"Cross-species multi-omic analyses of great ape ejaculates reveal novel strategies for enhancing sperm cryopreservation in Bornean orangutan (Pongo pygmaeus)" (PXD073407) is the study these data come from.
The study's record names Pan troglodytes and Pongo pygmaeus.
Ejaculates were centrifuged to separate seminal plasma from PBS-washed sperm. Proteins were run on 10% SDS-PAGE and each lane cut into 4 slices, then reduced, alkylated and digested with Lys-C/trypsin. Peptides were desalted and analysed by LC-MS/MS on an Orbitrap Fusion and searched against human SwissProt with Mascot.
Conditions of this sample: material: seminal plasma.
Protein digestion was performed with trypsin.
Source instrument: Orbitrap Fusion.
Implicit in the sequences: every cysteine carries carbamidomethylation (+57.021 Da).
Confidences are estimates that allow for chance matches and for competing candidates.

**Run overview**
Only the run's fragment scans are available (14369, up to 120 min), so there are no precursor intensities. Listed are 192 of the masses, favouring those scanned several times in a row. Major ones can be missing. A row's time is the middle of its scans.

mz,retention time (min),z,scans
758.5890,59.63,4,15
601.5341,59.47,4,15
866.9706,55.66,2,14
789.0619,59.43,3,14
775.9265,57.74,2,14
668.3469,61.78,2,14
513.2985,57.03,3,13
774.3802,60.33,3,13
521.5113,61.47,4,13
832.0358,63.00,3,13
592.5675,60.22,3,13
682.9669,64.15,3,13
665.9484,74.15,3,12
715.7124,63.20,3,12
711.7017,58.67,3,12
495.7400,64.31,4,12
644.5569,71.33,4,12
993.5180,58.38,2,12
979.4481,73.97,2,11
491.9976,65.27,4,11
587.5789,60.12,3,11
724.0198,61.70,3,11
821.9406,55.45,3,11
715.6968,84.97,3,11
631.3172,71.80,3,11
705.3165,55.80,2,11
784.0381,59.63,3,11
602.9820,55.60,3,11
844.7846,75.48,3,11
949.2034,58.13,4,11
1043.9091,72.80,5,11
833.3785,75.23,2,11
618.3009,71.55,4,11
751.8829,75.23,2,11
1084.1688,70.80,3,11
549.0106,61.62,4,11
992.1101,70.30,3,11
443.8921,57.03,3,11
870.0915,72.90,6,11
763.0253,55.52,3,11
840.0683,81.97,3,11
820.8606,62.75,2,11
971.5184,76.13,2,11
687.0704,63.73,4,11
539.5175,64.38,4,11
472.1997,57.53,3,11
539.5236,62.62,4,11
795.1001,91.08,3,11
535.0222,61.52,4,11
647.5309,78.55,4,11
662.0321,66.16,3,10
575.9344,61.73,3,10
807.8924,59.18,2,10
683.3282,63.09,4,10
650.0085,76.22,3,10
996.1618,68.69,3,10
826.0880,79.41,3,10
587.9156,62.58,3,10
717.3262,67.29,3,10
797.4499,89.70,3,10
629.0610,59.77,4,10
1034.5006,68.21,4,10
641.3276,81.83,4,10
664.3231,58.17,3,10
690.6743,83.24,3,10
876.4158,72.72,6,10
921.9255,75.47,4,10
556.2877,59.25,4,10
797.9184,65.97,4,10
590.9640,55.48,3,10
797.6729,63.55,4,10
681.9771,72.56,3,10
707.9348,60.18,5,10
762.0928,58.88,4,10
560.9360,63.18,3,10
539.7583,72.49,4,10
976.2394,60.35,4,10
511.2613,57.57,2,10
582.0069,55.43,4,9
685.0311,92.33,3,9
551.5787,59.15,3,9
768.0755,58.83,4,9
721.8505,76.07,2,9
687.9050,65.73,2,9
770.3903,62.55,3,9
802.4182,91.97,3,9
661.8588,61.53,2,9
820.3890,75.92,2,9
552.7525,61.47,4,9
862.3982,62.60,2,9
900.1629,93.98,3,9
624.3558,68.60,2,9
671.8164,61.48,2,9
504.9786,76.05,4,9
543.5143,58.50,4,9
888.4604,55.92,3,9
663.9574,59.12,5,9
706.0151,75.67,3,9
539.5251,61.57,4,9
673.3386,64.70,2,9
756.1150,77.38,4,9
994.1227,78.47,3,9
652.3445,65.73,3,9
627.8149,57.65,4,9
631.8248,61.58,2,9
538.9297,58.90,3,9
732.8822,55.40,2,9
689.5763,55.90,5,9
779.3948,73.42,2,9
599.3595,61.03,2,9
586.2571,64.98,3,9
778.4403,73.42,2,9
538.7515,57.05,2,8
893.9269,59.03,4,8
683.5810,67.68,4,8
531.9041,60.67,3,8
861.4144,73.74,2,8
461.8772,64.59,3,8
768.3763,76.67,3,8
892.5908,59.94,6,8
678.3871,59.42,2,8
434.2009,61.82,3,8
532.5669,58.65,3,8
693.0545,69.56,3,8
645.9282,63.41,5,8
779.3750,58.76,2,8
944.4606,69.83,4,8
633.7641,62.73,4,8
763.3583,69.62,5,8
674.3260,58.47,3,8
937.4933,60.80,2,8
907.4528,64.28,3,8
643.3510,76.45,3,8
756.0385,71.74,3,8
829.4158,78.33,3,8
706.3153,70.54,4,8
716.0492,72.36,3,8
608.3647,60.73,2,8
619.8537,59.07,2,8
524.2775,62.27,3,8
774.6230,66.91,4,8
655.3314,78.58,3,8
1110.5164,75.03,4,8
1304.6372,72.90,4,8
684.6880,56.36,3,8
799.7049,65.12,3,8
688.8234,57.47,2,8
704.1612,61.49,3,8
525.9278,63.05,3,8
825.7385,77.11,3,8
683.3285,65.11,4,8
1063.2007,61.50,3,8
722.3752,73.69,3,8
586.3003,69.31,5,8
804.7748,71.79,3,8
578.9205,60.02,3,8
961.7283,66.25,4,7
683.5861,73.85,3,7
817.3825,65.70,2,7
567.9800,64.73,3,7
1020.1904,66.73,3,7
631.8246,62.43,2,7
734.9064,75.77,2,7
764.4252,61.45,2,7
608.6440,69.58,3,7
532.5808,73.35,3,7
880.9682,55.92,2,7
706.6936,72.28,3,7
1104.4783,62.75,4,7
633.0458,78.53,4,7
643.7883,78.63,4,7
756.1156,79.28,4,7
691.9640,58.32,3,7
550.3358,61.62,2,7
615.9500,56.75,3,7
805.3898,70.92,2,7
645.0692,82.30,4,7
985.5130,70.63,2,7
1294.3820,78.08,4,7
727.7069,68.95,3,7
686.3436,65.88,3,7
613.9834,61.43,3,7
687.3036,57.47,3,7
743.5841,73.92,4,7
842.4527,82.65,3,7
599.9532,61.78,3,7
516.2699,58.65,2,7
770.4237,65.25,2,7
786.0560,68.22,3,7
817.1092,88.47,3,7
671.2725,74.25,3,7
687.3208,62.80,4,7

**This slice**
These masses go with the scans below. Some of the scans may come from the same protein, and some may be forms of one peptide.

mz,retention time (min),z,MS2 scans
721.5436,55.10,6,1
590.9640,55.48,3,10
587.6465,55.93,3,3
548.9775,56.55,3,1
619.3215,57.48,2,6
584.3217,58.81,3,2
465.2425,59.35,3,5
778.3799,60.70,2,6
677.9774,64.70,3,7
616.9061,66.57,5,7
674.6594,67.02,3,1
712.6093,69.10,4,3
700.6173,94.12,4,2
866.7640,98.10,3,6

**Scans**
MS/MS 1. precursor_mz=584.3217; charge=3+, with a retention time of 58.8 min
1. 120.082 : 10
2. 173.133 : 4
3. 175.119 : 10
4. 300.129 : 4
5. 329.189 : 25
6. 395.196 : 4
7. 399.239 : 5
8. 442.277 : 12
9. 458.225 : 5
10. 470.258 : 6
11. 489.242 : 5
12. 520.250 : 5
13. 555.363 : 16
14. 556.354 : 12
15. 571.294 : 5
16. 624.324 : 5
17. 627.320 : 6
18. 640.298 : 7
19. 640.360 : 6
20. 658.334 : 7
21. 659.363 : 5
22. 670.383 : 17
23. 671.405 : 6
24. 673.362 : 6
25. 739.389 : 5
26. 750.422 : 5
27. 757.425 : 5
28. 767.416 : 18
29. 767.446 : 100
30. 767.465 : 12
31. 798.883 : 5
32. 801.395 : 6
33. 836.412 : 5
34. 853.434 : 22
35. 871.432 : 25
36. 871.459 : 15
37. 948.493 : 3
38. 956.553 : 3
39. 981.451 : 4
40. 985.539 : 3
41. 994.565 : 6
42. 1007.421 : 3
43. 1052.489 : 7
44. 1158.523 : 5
Potential peptides: {"LPSTATSVNIPDLLPGR": 0.99}
Fragment annotation: 767.446 -> y7 | 329.189 -> y3 | 853.434 -> b9-18 | 670.383 -> y6 | 555.363 -> y5 | 871.459 -> b9 | 442.277 -> y4 | 175.119 -> y1 | 658.334 -> b7 | 994.565 -> y9 | 470.258 -> b5 | 458.225 -> int. PSTAT | 739.389 -> b8-18 | 750.422 -> y7-17

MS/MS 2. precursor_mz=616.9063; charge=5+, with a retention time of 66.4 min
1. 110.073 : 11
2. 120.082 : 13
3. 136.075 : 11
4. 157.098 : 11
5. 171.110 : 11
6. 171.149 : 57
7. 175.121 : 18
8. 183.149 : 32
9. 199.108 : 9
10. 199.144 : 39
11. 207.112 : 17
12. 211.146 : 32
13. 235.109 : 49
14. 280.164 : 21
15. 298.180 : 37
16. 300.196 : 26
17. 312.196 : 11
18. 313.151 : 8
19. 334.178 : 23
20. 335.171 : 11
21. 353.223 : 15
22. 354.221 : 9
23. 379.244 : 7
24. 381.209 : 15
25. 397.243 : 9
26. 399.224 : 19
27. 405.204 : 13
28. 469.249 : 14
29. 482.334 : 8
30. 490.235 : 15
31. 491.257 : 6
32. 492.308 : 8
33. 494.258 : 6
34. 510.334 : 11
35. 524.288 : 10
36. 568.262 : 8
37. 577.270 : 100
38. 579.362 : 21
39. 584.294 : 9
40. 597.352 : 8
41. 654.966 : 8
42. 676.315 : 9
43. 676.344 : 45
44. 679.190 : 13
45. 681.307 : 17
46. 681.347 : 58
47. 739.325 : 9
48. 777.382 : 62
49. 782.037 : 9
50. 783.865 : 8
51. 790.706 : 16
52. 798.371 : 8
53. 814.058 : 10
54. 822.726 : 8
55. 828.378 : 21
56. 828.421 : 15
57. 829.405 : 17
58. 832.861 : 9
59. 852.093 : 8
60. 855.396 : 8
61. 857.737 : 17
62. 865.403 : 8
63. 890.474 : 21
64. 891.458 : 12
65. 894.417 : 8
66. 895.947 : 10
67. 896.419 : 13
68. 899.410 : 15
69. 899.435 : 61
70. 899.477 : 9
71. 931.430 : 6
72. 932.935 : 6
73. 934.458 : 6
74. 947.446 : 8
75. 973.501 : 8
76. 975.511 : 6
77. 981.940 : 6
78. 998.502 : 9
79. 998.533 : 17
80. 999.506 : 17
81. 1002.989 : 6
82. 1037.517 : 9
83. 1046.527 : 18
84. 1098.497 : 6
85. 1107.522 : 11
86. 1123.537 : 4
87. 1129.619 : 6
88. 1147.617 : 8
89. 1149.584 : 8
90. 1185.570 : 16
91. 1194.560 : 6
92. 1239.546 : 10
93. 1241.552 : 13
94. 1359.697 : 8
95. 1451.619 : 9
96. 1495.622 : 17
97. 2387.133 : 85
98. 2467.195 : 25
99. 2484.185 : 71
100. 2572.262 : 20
Potential peptides: {"VVTPLSPPTNLHLEANPDTGVLTVSWER with a calcium ion in place of two protons (+37.947 Da) (unlocalised)": 0.90}
Fragment annotation: 577.270 -> y4 | 2387.133 -> y21 | 2484.185 -> y22 | 777.382 -> y6 | 171.149 -> a2 | 676.344 -> y5 | 199.144 -> b2 | 300.196 -> b3 | 2467.195 -> y22-17 | 579.362 -> b6-18 | 890.474 -> y7 | 399.224 -> int. TPLS | 175.121 -> y1 | 857.737 -> y23^3 | 1185.570 -> y21-17^2 | 490.235 -> y3 | 510.334 -> b5 | 110.073 -> imm H | 397.243 -> b4 | 1037.517 -> b20-18^2 | 1147.617 -> y10 | 482.334 -> a5 | 313.151 -> int. PTN | 597.352 -> b6 | 1359.697 -> y12 | 1129.619 -> y10-18

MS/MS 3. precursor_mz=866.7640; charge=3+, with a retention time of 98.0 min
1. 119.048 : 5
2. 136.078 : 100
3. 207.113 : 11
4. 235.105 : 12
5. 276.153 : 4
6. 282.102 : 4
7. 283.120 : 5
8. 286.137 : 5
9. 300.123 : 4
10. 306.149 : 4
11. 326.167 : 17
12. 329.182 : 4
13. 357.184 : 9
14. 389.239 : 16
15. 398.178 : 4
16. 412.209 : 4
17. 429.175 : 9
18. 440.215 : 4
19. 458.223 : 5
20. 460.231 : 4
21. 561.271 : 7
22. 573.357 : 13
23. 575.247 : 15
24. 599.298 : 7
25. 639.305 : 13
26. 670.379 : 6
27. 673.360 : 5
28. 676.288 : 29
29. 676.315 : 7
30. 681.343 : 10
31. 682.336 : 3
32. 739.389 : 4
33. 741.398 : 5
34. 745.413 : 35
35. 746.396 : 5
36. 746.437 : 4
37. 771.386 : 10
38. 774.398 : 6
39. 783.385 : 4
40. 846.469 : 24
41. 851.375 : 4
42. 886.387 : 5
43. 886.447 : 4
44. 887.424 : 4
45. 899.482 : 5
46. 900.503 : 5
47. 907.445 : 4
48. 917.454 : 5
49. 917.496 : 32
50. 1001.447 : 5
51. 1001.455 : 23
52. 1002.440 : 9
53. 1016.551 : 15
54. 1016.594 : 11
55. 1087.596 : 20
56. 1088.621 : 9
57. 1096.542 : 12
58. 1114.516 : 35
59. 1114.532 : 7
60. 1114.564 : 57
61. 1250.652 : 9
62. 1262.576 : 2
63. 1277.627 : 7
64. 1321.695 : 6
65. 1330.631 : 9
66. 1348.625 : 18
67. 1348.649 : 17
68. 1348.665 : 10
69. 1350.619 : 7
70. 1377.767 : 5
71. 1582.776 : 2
Potential peptides: {"DPSFQTPLDLYAYAVATGDALLEK": 0.99}
Fragment annotation: 136.078 -> imm Y | 745.413 -> y7 | 917.496 -> y9 | 676.288 -> b6 | 846.469 -> y8 | 1001.455 -> b9 | 1087.596 -> y11 | 1348.649 -> b12 | 389.239 -> y3 | 575.247 -> b5 | 1016.551 -> y10 | 573.357 -> y5 | 235.105 -> int. SF | 1096.542 -> b10-18 | 207.113 -> int. SF-28 | 1330.631 -> b12-18 | 429.175 -> b4-18 | 1250.652 -> y12 | 1114.532 -> b10 | 1277.627 -> b11 | 670.379 -> y6-18 | 1321.695 -> y13 | 899.482 -> y9-18 | 886.447 -> b8 | 276.153 -> y2 | 300.123 -> b3 | 329.182 -> int. VATG

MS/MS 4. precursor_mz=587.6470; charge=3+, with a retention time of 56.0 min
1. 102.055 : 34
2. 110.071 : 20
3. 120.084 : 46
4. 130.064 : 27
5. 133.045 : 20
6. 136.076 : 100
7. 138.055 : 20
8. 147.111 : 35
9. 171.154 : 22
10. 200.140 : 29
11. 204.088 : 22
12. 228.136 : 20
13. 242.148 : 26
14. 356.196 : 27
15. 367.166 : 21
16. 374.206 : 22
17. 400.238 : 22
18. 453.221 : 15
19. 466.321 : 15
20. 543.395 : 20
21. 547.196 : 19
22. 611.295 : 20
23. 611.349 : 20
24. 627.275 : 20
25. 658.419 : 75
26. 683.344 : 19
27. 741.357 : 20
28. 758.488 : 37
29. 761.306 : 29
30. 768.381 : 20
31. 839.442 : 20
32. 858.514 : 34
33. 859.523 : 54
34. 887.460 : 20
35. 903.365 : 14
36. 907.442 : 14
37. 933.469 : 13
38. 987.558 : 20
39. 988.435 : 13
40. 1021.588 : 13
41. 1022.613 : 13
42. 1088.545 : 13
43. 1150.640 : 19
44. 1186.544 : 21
Potential peptides: {"NLQPASEYTVS(fo)LVAIK": 0.90}
Fragment annotation: 136.076 -> imm Y | 658.419 -> y6 | 147.111 -> y1 | 858.514 -> y8 | 102.055 -> imm E | 200.140 -> a2 | 356.196 -> b3 | 228.136 -> b2 | 543.395 -> y5 | 1150.640 -> y10 | 1021.588 -> y9

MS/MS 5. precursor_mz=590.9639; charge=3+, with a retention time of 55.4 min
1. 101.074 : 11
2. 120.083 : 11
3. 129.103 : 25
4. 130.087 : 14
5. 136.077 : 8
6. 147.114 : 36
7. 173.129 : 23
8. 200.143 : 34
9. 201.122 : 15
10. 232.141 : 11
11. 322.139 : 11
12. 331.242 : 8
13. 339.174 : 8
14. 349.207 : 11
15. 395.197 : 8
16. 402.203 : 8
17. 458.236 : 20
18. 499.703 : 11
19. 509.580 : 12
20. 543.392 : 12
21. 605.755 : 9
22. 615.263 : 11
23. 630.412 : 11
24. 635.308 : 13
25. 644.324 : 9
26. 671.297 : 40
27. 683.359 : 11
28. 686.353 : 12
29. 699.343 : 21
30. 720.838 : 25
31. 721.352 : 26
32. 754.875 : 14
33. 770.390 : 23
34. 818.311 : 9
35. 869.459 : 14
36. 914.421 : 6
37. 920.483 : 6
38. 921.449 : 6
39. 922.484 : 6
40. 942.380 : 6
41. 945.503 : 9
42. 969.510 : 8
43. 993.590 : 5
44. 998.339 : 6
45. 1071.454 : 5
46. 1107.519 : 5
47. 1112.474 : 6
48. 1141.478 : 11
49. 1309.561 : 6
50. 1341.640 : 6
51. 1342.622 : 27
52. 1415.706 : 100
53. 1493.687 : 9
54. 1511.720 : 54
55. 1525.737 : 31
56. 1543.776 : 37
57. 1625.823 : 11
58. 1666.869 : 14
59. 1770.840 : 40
Potential peptides: {"NLQPASEYTVSLVAIK, carrying a calcium ion in place of two protons (+37.947 Da) at an undetermined site": 0.40, "none of these": 0.60}
Fragment annotation: 1415.706 -> y13 | 1511.720 -> b14 | 1543.776 -> y14 | 147.114 -> y1 | 200.143 -> a2 | 1525.737 -> y14-18 | 129.103 -> y1-18 | 699.343 -> y13-18^2 | 130.087 -> y1-17 | 543.392 -> y5 | 630.412 -> y6 | 1141.478 -> b10 | 1493.687 -> b14-18 | 136.077 -> imm Y | 993.590 -> y9

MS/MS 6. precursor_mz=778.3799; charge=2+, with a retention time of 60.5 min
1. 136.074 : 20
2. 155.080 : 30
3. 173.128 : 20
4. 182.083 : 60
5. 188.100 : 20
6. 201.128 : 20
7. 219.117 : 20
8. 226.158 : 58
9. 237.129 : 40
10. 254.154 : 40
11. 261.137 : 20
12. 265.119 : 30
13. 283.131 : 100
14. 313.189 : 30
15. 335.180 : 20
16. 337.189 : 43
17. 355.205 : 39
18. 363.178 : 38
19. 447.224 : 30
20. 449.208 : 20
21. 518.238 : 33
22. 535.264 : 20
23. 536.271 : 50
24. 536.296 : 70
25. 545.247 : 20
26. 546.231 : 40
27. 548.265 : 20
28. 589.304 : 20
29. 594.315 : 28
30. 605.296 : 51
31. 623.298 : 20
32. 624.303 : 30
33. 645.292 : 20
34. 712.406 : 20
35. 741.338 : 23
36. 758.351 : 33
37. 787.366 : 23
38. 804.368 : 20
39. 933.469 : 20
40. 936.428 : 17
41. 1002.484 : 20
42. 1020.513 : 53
Potential peptides: {"NTFAEVTGLSPGVTY": 0.80, "none of these": 0.20}
Fragment annotation: 283.131 -> y2 | 182.083 -> y1 | 1020.513 -> b10 | 605.296 -> y6-18 | 536.271 -> y5 | 254.154 -> int. PGV | 546.231 -> b5-17 | 265.119 -> y2-18 | 447.224 -> int. FAEV | 188.100 -> a2 | 545.247 -> b5-18 | 933.469 -> b9 | 136.074 -> imm Y | 449.208 -> int. TFAE | 623.298 -> y6 | 645.292 -> b6-17 | 1002.484 -> b10-18

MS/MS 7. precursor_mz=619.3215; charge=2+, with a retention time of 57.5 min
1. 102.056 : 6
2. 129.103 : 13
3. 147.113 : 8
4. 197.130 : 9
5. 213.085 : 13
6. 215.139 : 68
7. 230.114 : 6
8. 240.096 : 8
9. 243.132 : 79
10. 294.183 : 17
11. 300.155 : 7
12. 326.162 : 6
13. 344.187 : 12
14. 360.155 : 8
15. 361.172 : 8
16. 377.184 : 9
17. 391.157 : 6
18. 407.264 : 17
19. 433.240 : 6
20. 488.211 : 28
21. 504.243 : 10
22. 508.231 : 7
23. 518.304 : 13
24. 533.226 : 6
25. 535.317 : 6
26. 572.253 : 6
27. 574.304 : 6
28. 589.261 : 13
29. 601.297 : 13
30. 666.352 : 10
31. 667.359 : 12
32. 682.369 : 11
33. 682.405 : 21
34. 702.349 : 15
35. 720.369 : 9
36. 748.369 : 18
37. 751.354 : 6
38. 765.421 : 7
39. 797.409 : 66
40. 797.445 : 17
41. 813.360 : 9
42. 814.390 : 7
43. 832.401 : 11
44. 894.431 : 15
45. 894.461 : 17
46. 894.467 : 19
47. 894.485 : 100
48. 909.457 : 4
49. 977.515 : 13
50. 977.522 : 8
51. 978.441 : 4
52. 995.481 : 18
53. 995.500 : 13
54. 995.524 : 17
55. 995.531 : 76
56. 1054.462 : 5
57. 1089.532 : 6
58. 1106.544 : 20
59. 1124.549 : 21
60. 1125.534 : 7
Potential peptides: {"LETPDFQLFK": 0.99}
Fragment annotation: 243.132 -> b2 | 215.139 -> a2 | 797.409 -> y6 | 488.211 -> int. PDFQ | 682.405 -> y5 | 1124.549 -> y9 | 1106.544 -> y9-18 | 894.467 -> y7 | 748.369 -> int. PDFQLF | 407.264 -> y3 | 995.524 -> y8 | 294.183 -> y2 | 518.304 -> y4-17 | 977.515 -> y8-18 | 601.297 -> int. PDFQL | 129.103 -> y1-18 | 344.187 -> b3 | 504.243 -> int. DFQL | 147.113 -> y1 | 360.155 -> int. PDF | 391.157 -> int. DFQ | 535.317 -> y4

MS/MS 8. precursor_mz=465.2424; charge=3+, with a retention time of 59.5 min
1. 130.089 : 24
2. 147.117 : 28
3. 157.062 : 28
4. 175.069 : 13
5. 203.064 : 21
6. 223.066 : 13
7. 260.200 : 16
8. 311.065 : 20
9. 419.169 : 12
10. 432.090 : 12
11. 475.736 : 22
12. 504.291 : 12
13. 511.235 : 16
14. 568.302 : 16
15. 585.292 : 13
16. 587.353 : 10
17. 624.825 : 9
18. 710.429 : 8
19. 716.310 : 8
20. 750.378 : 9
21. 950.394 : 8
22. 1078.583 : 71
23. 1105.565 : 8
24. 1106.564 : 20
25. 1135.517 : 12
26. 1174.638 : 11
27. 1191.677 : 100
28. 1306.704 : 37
Potential peptides: {"SDLAVPSELALLK and a calcium ion in place of two protons (+37.947 Da), position not fixed by the fragments": 0.35, "none of these": 0.65}
Fragment annotation: 1191.677 -> y11 | 1078.583 -> y10 | 1306.704 -> y12 | 147.117 -> y1 | 130.089 -> y1-17 | 260.200 -> y2 | 1174.638 -> y11-17

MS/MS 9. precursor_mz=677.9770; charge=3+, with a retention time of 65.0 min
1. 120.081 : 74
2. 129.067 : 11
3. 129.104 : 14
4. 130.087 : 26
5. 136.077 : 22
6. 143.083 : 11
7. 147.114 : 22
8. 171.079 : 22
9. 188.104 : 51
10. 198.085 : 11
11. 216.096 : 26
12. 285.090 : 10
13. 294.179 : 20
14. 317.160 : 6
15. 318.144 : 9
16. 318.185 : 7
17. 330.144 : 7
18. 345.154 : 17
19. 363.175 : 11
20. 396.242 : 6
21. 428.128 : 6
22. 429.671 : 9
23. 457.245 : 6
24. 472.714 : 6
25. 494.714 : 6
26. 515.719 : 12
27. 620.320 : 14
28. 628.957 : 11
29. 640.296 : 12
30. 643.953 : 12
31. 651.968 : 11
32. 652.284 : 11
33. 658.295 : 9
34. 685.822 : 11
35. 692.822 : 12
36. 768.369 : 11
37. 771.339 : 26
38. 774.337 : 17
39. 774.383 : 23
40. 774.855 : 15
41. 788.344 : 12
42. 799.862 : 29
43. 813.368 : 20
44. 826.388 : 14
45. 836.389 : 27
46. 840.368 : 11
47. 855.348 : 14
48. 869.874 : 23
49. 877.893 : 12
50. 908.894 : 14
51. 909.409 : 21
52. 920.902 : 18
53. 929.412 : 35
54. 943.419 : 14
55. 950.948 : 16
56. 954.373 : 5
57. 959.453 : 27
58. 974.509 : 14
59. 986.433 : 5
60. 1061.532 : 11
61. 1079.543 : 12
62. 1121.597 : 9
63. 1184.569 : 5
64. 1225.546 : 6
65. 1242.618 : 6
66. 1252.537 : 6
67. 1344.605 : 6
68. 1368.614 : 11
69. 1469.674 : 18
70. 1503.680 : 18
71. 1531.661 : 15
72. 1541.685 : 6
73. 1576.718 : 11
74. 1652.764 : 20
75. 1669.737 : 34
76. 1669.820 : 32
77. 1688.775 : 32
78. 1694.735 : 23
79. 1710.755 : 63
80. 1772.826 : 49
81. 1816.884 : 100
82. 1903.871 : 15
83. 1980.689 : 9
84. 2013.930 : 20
Potential peptides: {"NTFAEVTGLSPGVTYYFK plus a potassium ion in place of a proton (+37.956 Da), site not determined": 0.90}
Fragment annotation: 1816.884 -> y16 | 120.081 -> imm F | 188.104 -> a2 | 1669.820 -> y15 | 959.453 -> y17^2 | 130.087 -> y1-17 | 216.096 -> b2 | 147.114 -> y1 | 136.077 -> imm Y | 1652.764 -> y15-17 | 294.179 -> y2 | 345.154 -> b3-18 | 950.948 -> y17-17^2 | 974.509 -> y8 | 129.104 -> y1-18 | 620.320 -> y4 | 826.388 -> y15-18^2 | 198.085 -> b2-18 | 1061.532 -> y9 | 457.245 -> y3

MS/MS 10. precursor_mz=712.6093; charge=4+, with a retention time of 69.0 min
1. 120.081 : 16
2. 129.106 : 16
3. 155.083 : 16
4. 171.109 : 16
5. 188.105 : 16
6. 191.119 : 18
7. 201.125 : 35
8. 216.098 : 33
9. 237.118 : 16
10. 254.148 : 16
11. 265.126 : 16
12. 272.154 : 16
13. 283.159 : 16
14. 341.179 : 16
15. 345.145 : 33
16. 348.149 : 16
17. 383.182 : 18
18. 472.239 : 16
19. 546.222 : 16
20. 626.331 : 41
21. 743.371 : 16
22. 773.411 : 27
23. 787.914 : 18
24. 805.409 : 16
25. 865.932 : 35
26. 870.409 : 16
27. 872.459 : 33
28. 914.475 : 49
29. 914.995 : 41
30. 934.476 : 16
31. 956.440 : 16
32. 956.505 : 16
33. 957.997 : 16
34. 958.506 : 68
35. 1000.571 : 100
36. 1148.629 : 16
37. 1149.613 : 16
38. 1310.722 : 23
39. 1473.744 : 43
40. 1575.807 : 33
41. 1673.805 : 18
Potential peptides: {"NTFAEVTGLSPGVTYYFKVFAVSHGR": 0.90}
Fragment annotation: 1000.571 -> y9 | 914.475 -> y16^2 | 1473.744 -> y12 | 626.331 -> y6 | 201.125 -> int. VT | 216.098 -> b2 | 872.459 -> y8 | 773.411 -> y7 | 1310.722 -> y11 | 787.914 -> y13^2 | 546.222 -> b5-17 | 957.997 -> y17^2 | 120.081 -> imm F | 155.083 -> int. PG | 188.105 -> a2 | 254.148 -> int. PGV | 341.179 -> int. SPGV | 805.409 -> y22^3

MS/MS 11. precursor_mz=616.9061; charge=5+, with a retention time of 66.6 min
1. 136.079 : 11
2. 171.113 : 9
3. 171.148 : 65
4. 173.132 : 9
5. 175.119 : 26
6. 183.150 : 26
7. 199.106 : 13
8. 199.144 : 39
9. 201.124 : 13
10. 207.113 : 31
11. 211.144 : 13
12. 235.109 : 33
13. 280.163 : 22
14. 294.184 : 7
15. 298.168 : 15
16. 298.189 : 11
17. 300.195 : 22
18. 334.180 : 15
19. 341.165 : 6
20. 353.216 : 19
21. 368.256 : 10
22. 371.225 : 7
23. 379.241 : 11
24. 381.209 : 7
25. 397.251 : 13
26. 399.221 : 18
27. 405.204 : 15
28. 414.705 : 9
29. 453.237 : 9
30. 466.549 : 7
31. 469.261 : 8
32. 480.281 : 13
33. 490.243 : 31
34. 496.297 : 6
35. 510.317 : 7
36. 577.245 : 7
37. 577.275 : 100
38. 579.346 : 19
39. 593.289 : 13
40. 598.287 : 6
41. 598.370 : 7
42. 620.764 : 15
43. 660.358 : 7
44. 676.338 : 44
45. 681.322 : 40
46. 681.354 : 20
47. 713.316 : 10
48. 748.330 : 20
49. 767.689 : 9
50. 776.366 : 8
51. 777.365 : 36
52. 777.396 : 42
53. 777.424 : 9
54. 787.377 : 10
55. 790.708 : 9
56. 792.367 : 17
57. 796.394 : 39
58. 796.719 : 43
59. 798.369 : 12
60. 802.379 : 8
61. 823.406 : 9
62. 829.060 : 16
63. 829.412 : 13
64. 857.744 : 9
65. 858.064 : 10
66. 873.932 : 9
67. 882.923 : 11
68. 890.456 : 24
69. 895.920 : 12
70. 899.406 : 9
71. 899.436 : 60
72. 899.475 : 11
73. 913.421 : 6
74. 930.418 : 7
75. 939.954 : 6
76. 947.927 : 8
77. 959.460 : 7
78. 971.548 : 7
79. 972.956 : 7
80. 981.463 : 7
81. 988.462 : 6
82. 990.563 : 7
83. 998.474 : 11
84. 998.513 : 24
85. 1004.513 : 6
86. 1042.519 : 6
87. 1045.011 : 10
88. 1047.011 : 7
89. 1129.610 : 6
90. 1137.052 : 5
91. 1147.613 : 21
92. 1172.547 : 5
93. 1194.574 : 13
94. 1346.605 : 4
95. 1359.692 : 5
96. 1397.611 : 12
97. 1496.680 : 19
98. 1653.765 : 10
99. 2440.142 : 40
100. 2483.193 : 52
Same precursor as scan 2 and at about the same time. A modification may sit on another residue here, which would move the fragments between the two sites. Recurring here: scan 2's y1, y3, y4, y5, y6, y7, y10 and y23^3.
Potential peptides: {"VVTPLSPPTNLHLEANPDTGVLTVSWER with a calcium ion in place of two protons (+37.947 Da) (unlocalised)": 0.90}
Fragment annotation: 577.275 -> y4 | 171.148 -> a2 | 676.338 -> y5 | 777.396 -> y6 | 796.394 -> y21^3 | 199.144 -> b2 | 490.243 -> y3 | 175.119 -> y1 | 890.456 -> y7 | 300.195 -> b3 | 1147.613 -> y10 | 579.346 -> b6-18 | 1194.574 -> b23-17^2 | 397.251 -> b4 | 1397.611 -> y12 | 379.241 -> b4-18 | 857.744 -> y23^3 | 981.463 -> y17^2 | 971.548 -> y8-18 | 972.956 -> y17-17^2 | 1129.610 -> y10-18 | 1137.052 -> y20-17^2

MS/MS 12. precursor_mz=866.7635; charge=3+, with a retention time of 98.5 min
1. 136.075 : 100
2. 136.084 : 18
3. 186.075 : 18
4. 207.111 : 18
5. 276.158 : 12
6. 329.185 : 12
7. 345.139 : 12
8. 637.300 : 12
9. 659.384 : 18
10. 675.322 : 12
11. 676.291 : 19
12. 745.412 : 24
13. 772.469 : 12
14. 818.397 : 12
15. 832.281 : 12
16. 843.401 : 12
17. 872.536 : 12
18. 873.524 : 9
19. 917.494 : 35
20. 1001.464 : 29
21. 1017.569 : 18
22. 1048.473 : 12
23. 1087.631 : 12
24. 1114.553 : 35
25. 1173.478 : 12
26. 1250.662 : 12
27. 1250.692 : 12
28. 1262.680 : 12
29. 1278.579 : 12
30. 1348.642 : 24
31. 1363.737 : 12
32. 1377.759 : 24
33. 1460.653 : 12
The same precursor as scan 3 and at about the same time. The peaks in common include that scan's b6, b9, b10, b12, y2, y7, y9 and y12.
Potential peptides: {"DPSFQTPLDLYAYAVATGDALLEK": 0.90}
Fragment annotation: 136.075 -> imm Y | 1114.553 -> b10 | 917.494 -> y9 | 1001.464 -> b9 | 1348.642 -> b12 | 745.412 -> y7 | 676.291 -> b6 | 276.158 -> y2 | 329.185 -> int. VATG | 345.139 -> int. ATGD | 1250.662 -> y12

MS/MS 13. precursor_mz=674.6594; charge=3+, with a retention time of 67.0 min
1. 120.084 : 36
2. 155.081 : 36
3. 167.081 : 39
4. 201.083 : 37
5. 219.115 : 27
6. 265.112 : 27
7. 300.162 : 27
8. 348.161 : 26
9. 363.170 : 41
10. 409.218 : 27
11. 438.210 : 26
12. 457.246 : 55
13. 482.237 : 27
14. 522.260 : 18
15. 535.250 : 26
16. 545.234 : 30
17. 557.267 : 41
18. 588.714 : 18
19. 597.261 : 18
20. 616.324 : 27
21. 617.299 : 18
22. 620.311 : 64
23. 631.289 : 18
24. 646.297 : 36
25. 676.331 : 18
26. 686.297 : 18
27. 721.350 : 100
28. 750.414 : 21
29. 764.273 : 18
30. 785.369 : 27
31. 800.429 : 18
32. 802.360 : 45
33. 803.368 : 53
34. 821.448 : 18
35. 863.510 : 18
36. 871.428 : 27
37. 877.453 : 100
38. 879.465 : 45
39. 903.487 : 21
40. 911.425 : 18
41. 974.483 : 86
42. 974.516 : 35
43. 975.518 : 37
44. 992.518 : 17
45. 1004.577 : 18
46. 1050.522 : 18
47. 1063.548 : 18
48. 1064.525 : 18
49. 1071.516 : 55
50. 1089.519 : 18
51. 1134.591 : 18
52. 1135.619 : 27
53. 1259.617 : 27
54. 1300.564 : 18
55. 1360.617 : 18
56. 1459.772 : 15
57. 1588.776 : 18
Potential peptides: {"NTFAEVTGLS(fo)PGVTYYFK": 0.90}
Fragment annotation: 721.350 -> y5 | 877.453 -> y7 | 974.483 -> y8 | 620.311 -> y4 | 1071.516 -> y9-18 | 457.246 -> y3 | 803.368 -> b8-17 | 802.360 -> b8-18 | 363.170 -> b3 | 120.084 -> imm F | 155.081 -> int. PG | 545.234 -> b5-18 | 1259.617 -> y11 | 1588.776 -> y14 | 1089.519 -> y9 | 1459.772 -> y13

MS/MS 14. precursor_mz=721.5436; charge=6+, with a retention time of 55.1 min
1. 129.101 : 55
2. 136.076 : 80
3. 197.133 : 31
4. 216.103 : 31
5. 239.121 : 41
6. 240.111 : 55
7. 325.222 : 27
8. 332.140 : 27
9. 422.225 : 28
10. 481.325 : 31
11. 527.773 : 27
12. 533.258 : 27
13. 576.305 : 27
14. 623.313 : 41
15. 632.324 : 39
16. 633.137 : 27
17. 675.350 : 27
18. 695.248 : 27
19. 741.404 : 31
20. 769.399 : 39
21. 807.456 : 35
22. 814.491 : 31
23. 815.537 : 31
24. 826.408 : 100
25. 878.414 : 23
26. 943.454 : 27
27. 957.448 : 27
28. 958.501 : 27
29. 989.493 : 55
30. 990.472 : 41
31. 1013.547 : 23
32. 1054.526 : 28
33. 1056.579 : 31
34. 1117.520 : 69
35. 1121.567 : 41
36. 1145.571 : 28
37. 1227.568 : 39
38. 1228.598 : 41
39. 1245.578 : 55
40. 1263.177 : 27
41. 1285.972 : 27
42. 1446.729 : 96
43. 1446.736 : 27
Potential peptides: {"EATIPGHLNSYTIKGLKPGVVYEGQLISIQQYGHQEVTR": 0.60, "none of these": 0.40}
Fragment annotation: 826.408 -> y7 | 136.076 -> imm Y | 1117.520 -> y9 | 989.493 -> y8 | 1245.578 -> y10 | 623.313 -> y10^2 | 632.324 -> y5 | 769.399 -> y6 | 1227.568 -> y10-18 | 1263.177 -> b24^2

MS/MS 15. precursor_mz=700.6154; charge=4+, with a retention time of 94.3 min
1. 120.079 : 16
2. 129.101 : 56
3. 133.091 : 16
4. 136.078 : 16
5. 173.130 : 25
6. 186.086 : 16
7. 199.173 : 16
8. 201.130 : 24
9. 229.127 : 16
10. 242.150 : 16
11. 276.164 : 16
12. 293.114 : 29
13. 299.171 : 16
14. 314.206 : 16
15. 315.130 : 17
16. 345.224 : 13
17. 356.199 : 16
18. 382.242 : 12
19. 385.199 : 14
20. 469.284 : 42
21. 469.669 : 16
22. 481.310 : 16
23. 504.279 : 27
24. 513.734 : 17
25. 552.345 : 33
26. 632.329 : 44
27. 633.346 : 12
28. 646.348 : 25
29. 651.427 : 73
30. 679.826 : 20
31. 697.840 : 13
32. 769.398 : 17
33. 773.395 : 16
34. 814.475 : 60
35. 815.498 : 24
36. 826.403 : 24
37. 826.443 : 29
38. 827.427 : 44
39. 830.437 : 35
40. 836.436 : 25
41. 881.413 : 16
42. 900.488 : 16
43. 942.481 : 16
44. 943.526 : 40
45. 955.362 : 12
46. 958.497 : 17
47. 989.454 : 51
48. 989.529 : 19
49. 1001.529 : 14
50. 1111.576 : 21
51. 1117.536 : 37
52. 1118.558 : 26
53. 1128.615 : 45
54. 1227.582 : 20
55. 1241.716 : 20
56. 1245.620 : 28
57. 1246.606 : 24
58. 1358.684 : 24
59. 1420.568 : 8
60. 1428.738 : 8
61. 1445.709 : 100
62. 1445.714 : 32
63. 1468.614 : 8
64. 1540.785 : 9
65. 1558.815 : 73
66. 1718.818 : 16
Potential peptides: {"GLKPGVVYEGQLISIQQYGHQEVTR": 0.99}
Fragment annotation: 651.427 -> b7 | 1558.815 -> y13 | 814.475 -> b8 | 1128.615 -> b11 | 632.329 -> y5 | 827.427 -> y14-18^2 | 943.526 -> b9 | 1117.536 -> y9 | 552.345 -> b6 | 1445.714 -> y12 | 293.114 -> int. YE | 1245.620 -> y10 | 504.279 -> y4 | 836.436 -> y14^2 | 1358.684 -> y11 | 826.403 -> y7 | 1111.576 -> b11-17 | 1227.582 -> y10-18 | 315.130 -> int. EGQ | 769.398 -> y6 | 136.078 -> imm Y | 186.086 -> int. GQ | 242.150 -> int. QL | 276.164 -> y2 | 299.171 -> int. GQL | 314.206 -> int. LIS | 900.488 -> y15^2 | 385.199 -> y6^2 | 382.242 -> int. KPGV | 1540.785 -> y13-18

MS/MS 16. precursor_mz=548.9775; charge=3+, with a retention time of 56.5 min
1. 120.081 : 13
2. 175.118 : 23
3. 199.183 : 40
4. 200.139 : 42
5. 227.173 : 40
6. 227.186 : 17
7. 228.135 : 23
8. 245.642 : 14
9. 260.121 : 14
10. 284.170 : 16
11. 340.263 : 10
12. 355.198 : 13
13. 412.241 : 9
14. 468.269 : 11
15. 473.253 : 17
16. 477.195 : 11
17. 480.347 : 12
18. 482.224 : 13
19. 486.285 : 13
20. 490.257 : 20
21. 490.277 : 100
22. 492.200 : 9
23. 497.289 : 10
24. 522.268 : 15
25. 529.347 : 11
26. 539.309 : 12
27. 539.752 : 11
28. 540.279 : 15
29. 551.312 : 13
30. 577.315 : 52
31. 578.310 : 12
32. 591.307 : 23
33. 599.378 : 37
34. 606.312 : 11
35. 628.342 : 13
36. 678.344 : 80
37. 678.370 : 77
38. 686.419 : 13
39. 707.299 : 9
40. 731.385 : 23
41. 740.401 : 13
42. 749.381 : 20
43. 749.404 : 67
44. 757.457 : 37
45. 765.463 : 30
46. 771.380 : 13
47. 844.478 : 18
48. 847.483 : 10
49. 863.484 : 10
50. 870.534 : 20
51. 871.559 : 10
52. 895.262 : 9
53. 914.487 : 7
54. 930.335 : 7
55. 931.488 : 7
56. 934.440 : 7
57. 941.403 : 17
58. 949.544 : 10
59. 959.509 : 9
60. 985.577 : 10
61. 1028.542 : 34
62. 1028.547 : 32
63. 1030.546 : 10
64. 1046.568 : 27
Potential peptides: {"LLLTSAPSLATSPAFR": 0.99}
Fragment annotation: 490.277 -> y4 | 678.344 -> y6 | 749.404 -> y7 | 577.315 -> y5 | 227.173 -> b2 | 199.183 -> a2 | 599.378 -> b6 | 1028.547 -> y10-18 | 765.463 -> b8-18 | 1046.568 -> y10 | 175.118 -> y1 | 731.385 -> y7-18 | 844.478 -> y8-18 | 473.253 -> y4-17 | 245.642 -> y4^2 | 120.081 -> imm F | 340.263 -> b3 | 931.488 -> y9-18

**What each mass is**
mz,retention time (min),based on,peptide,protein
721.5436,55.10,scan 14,EATIPGHLNSYTIKGLKPGVVYEGQLISIQQYGHQEVTR (uncertain),"FN1, if the peptide is right"
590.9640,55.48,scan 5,"NLQPASEYTVSLVAIK and a calcium ion in place of two protons (+37.947 Da), position not fixed by the fragments (only a guess)","FN1, if the peptide is right"
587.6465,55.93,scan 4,NLQPASEYTVS(fo)LVAIK,FN1
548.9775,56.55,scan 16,LLLTSAPSLATSPAFR,NAGLU
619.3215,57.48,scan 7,LETPDFQLFK,A1BG isoform 2 (A0A2J8JM56)
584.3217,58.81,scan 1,LPSTATSVNIPDLLPGR,FN1
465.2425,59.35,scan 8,SDLAVPSELALLK with a calcium ion in place of two protons (+37.947 Da) (unlocalised) (only a guess),"LGALS3BP, if the peptide is right"
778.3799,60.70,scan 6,NTFAEVTGLSPGVTY (uncertain),"FN1, if the peptide is right"
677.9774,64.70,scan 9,"NTFAEVTGLSPGVTYYFK, carrying a potassium ion in place of a proton (+37.956 Da) at an undetermined site",FN1
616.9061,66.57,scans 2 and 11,"VVTPLSPPTNLHLEANPDTGVLTVSWER, carrying a calcium ion in place of two protons (+37.947 Da) at an undetermined site",FN1
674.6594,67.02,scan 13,NTFAEVTGLS(fo)PGVTYYFK,FN1
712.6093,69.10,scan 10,NTFAEVTGLSPGVTYYFKVFAVSHGR,FN1
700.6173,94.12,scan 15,GLKPGVVYEGQLISIQQYGHQEVTR,FN1
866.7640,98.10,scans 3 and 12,DPSFQTPLDLYAYAVATGDALLEK,LGALS3BP

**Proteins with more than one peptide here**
- Scans 1, 2, 4, 9, 10, 11, 13 and 15: 6 peptides of Fibronectin (FN1, A0A6D2WFV4). These scans cover residues 670-694, 768-784, 959-984, 1055-1070 and 1170-1197 of its 2477 residues. Scans 5, 6 and 14 may belong here too.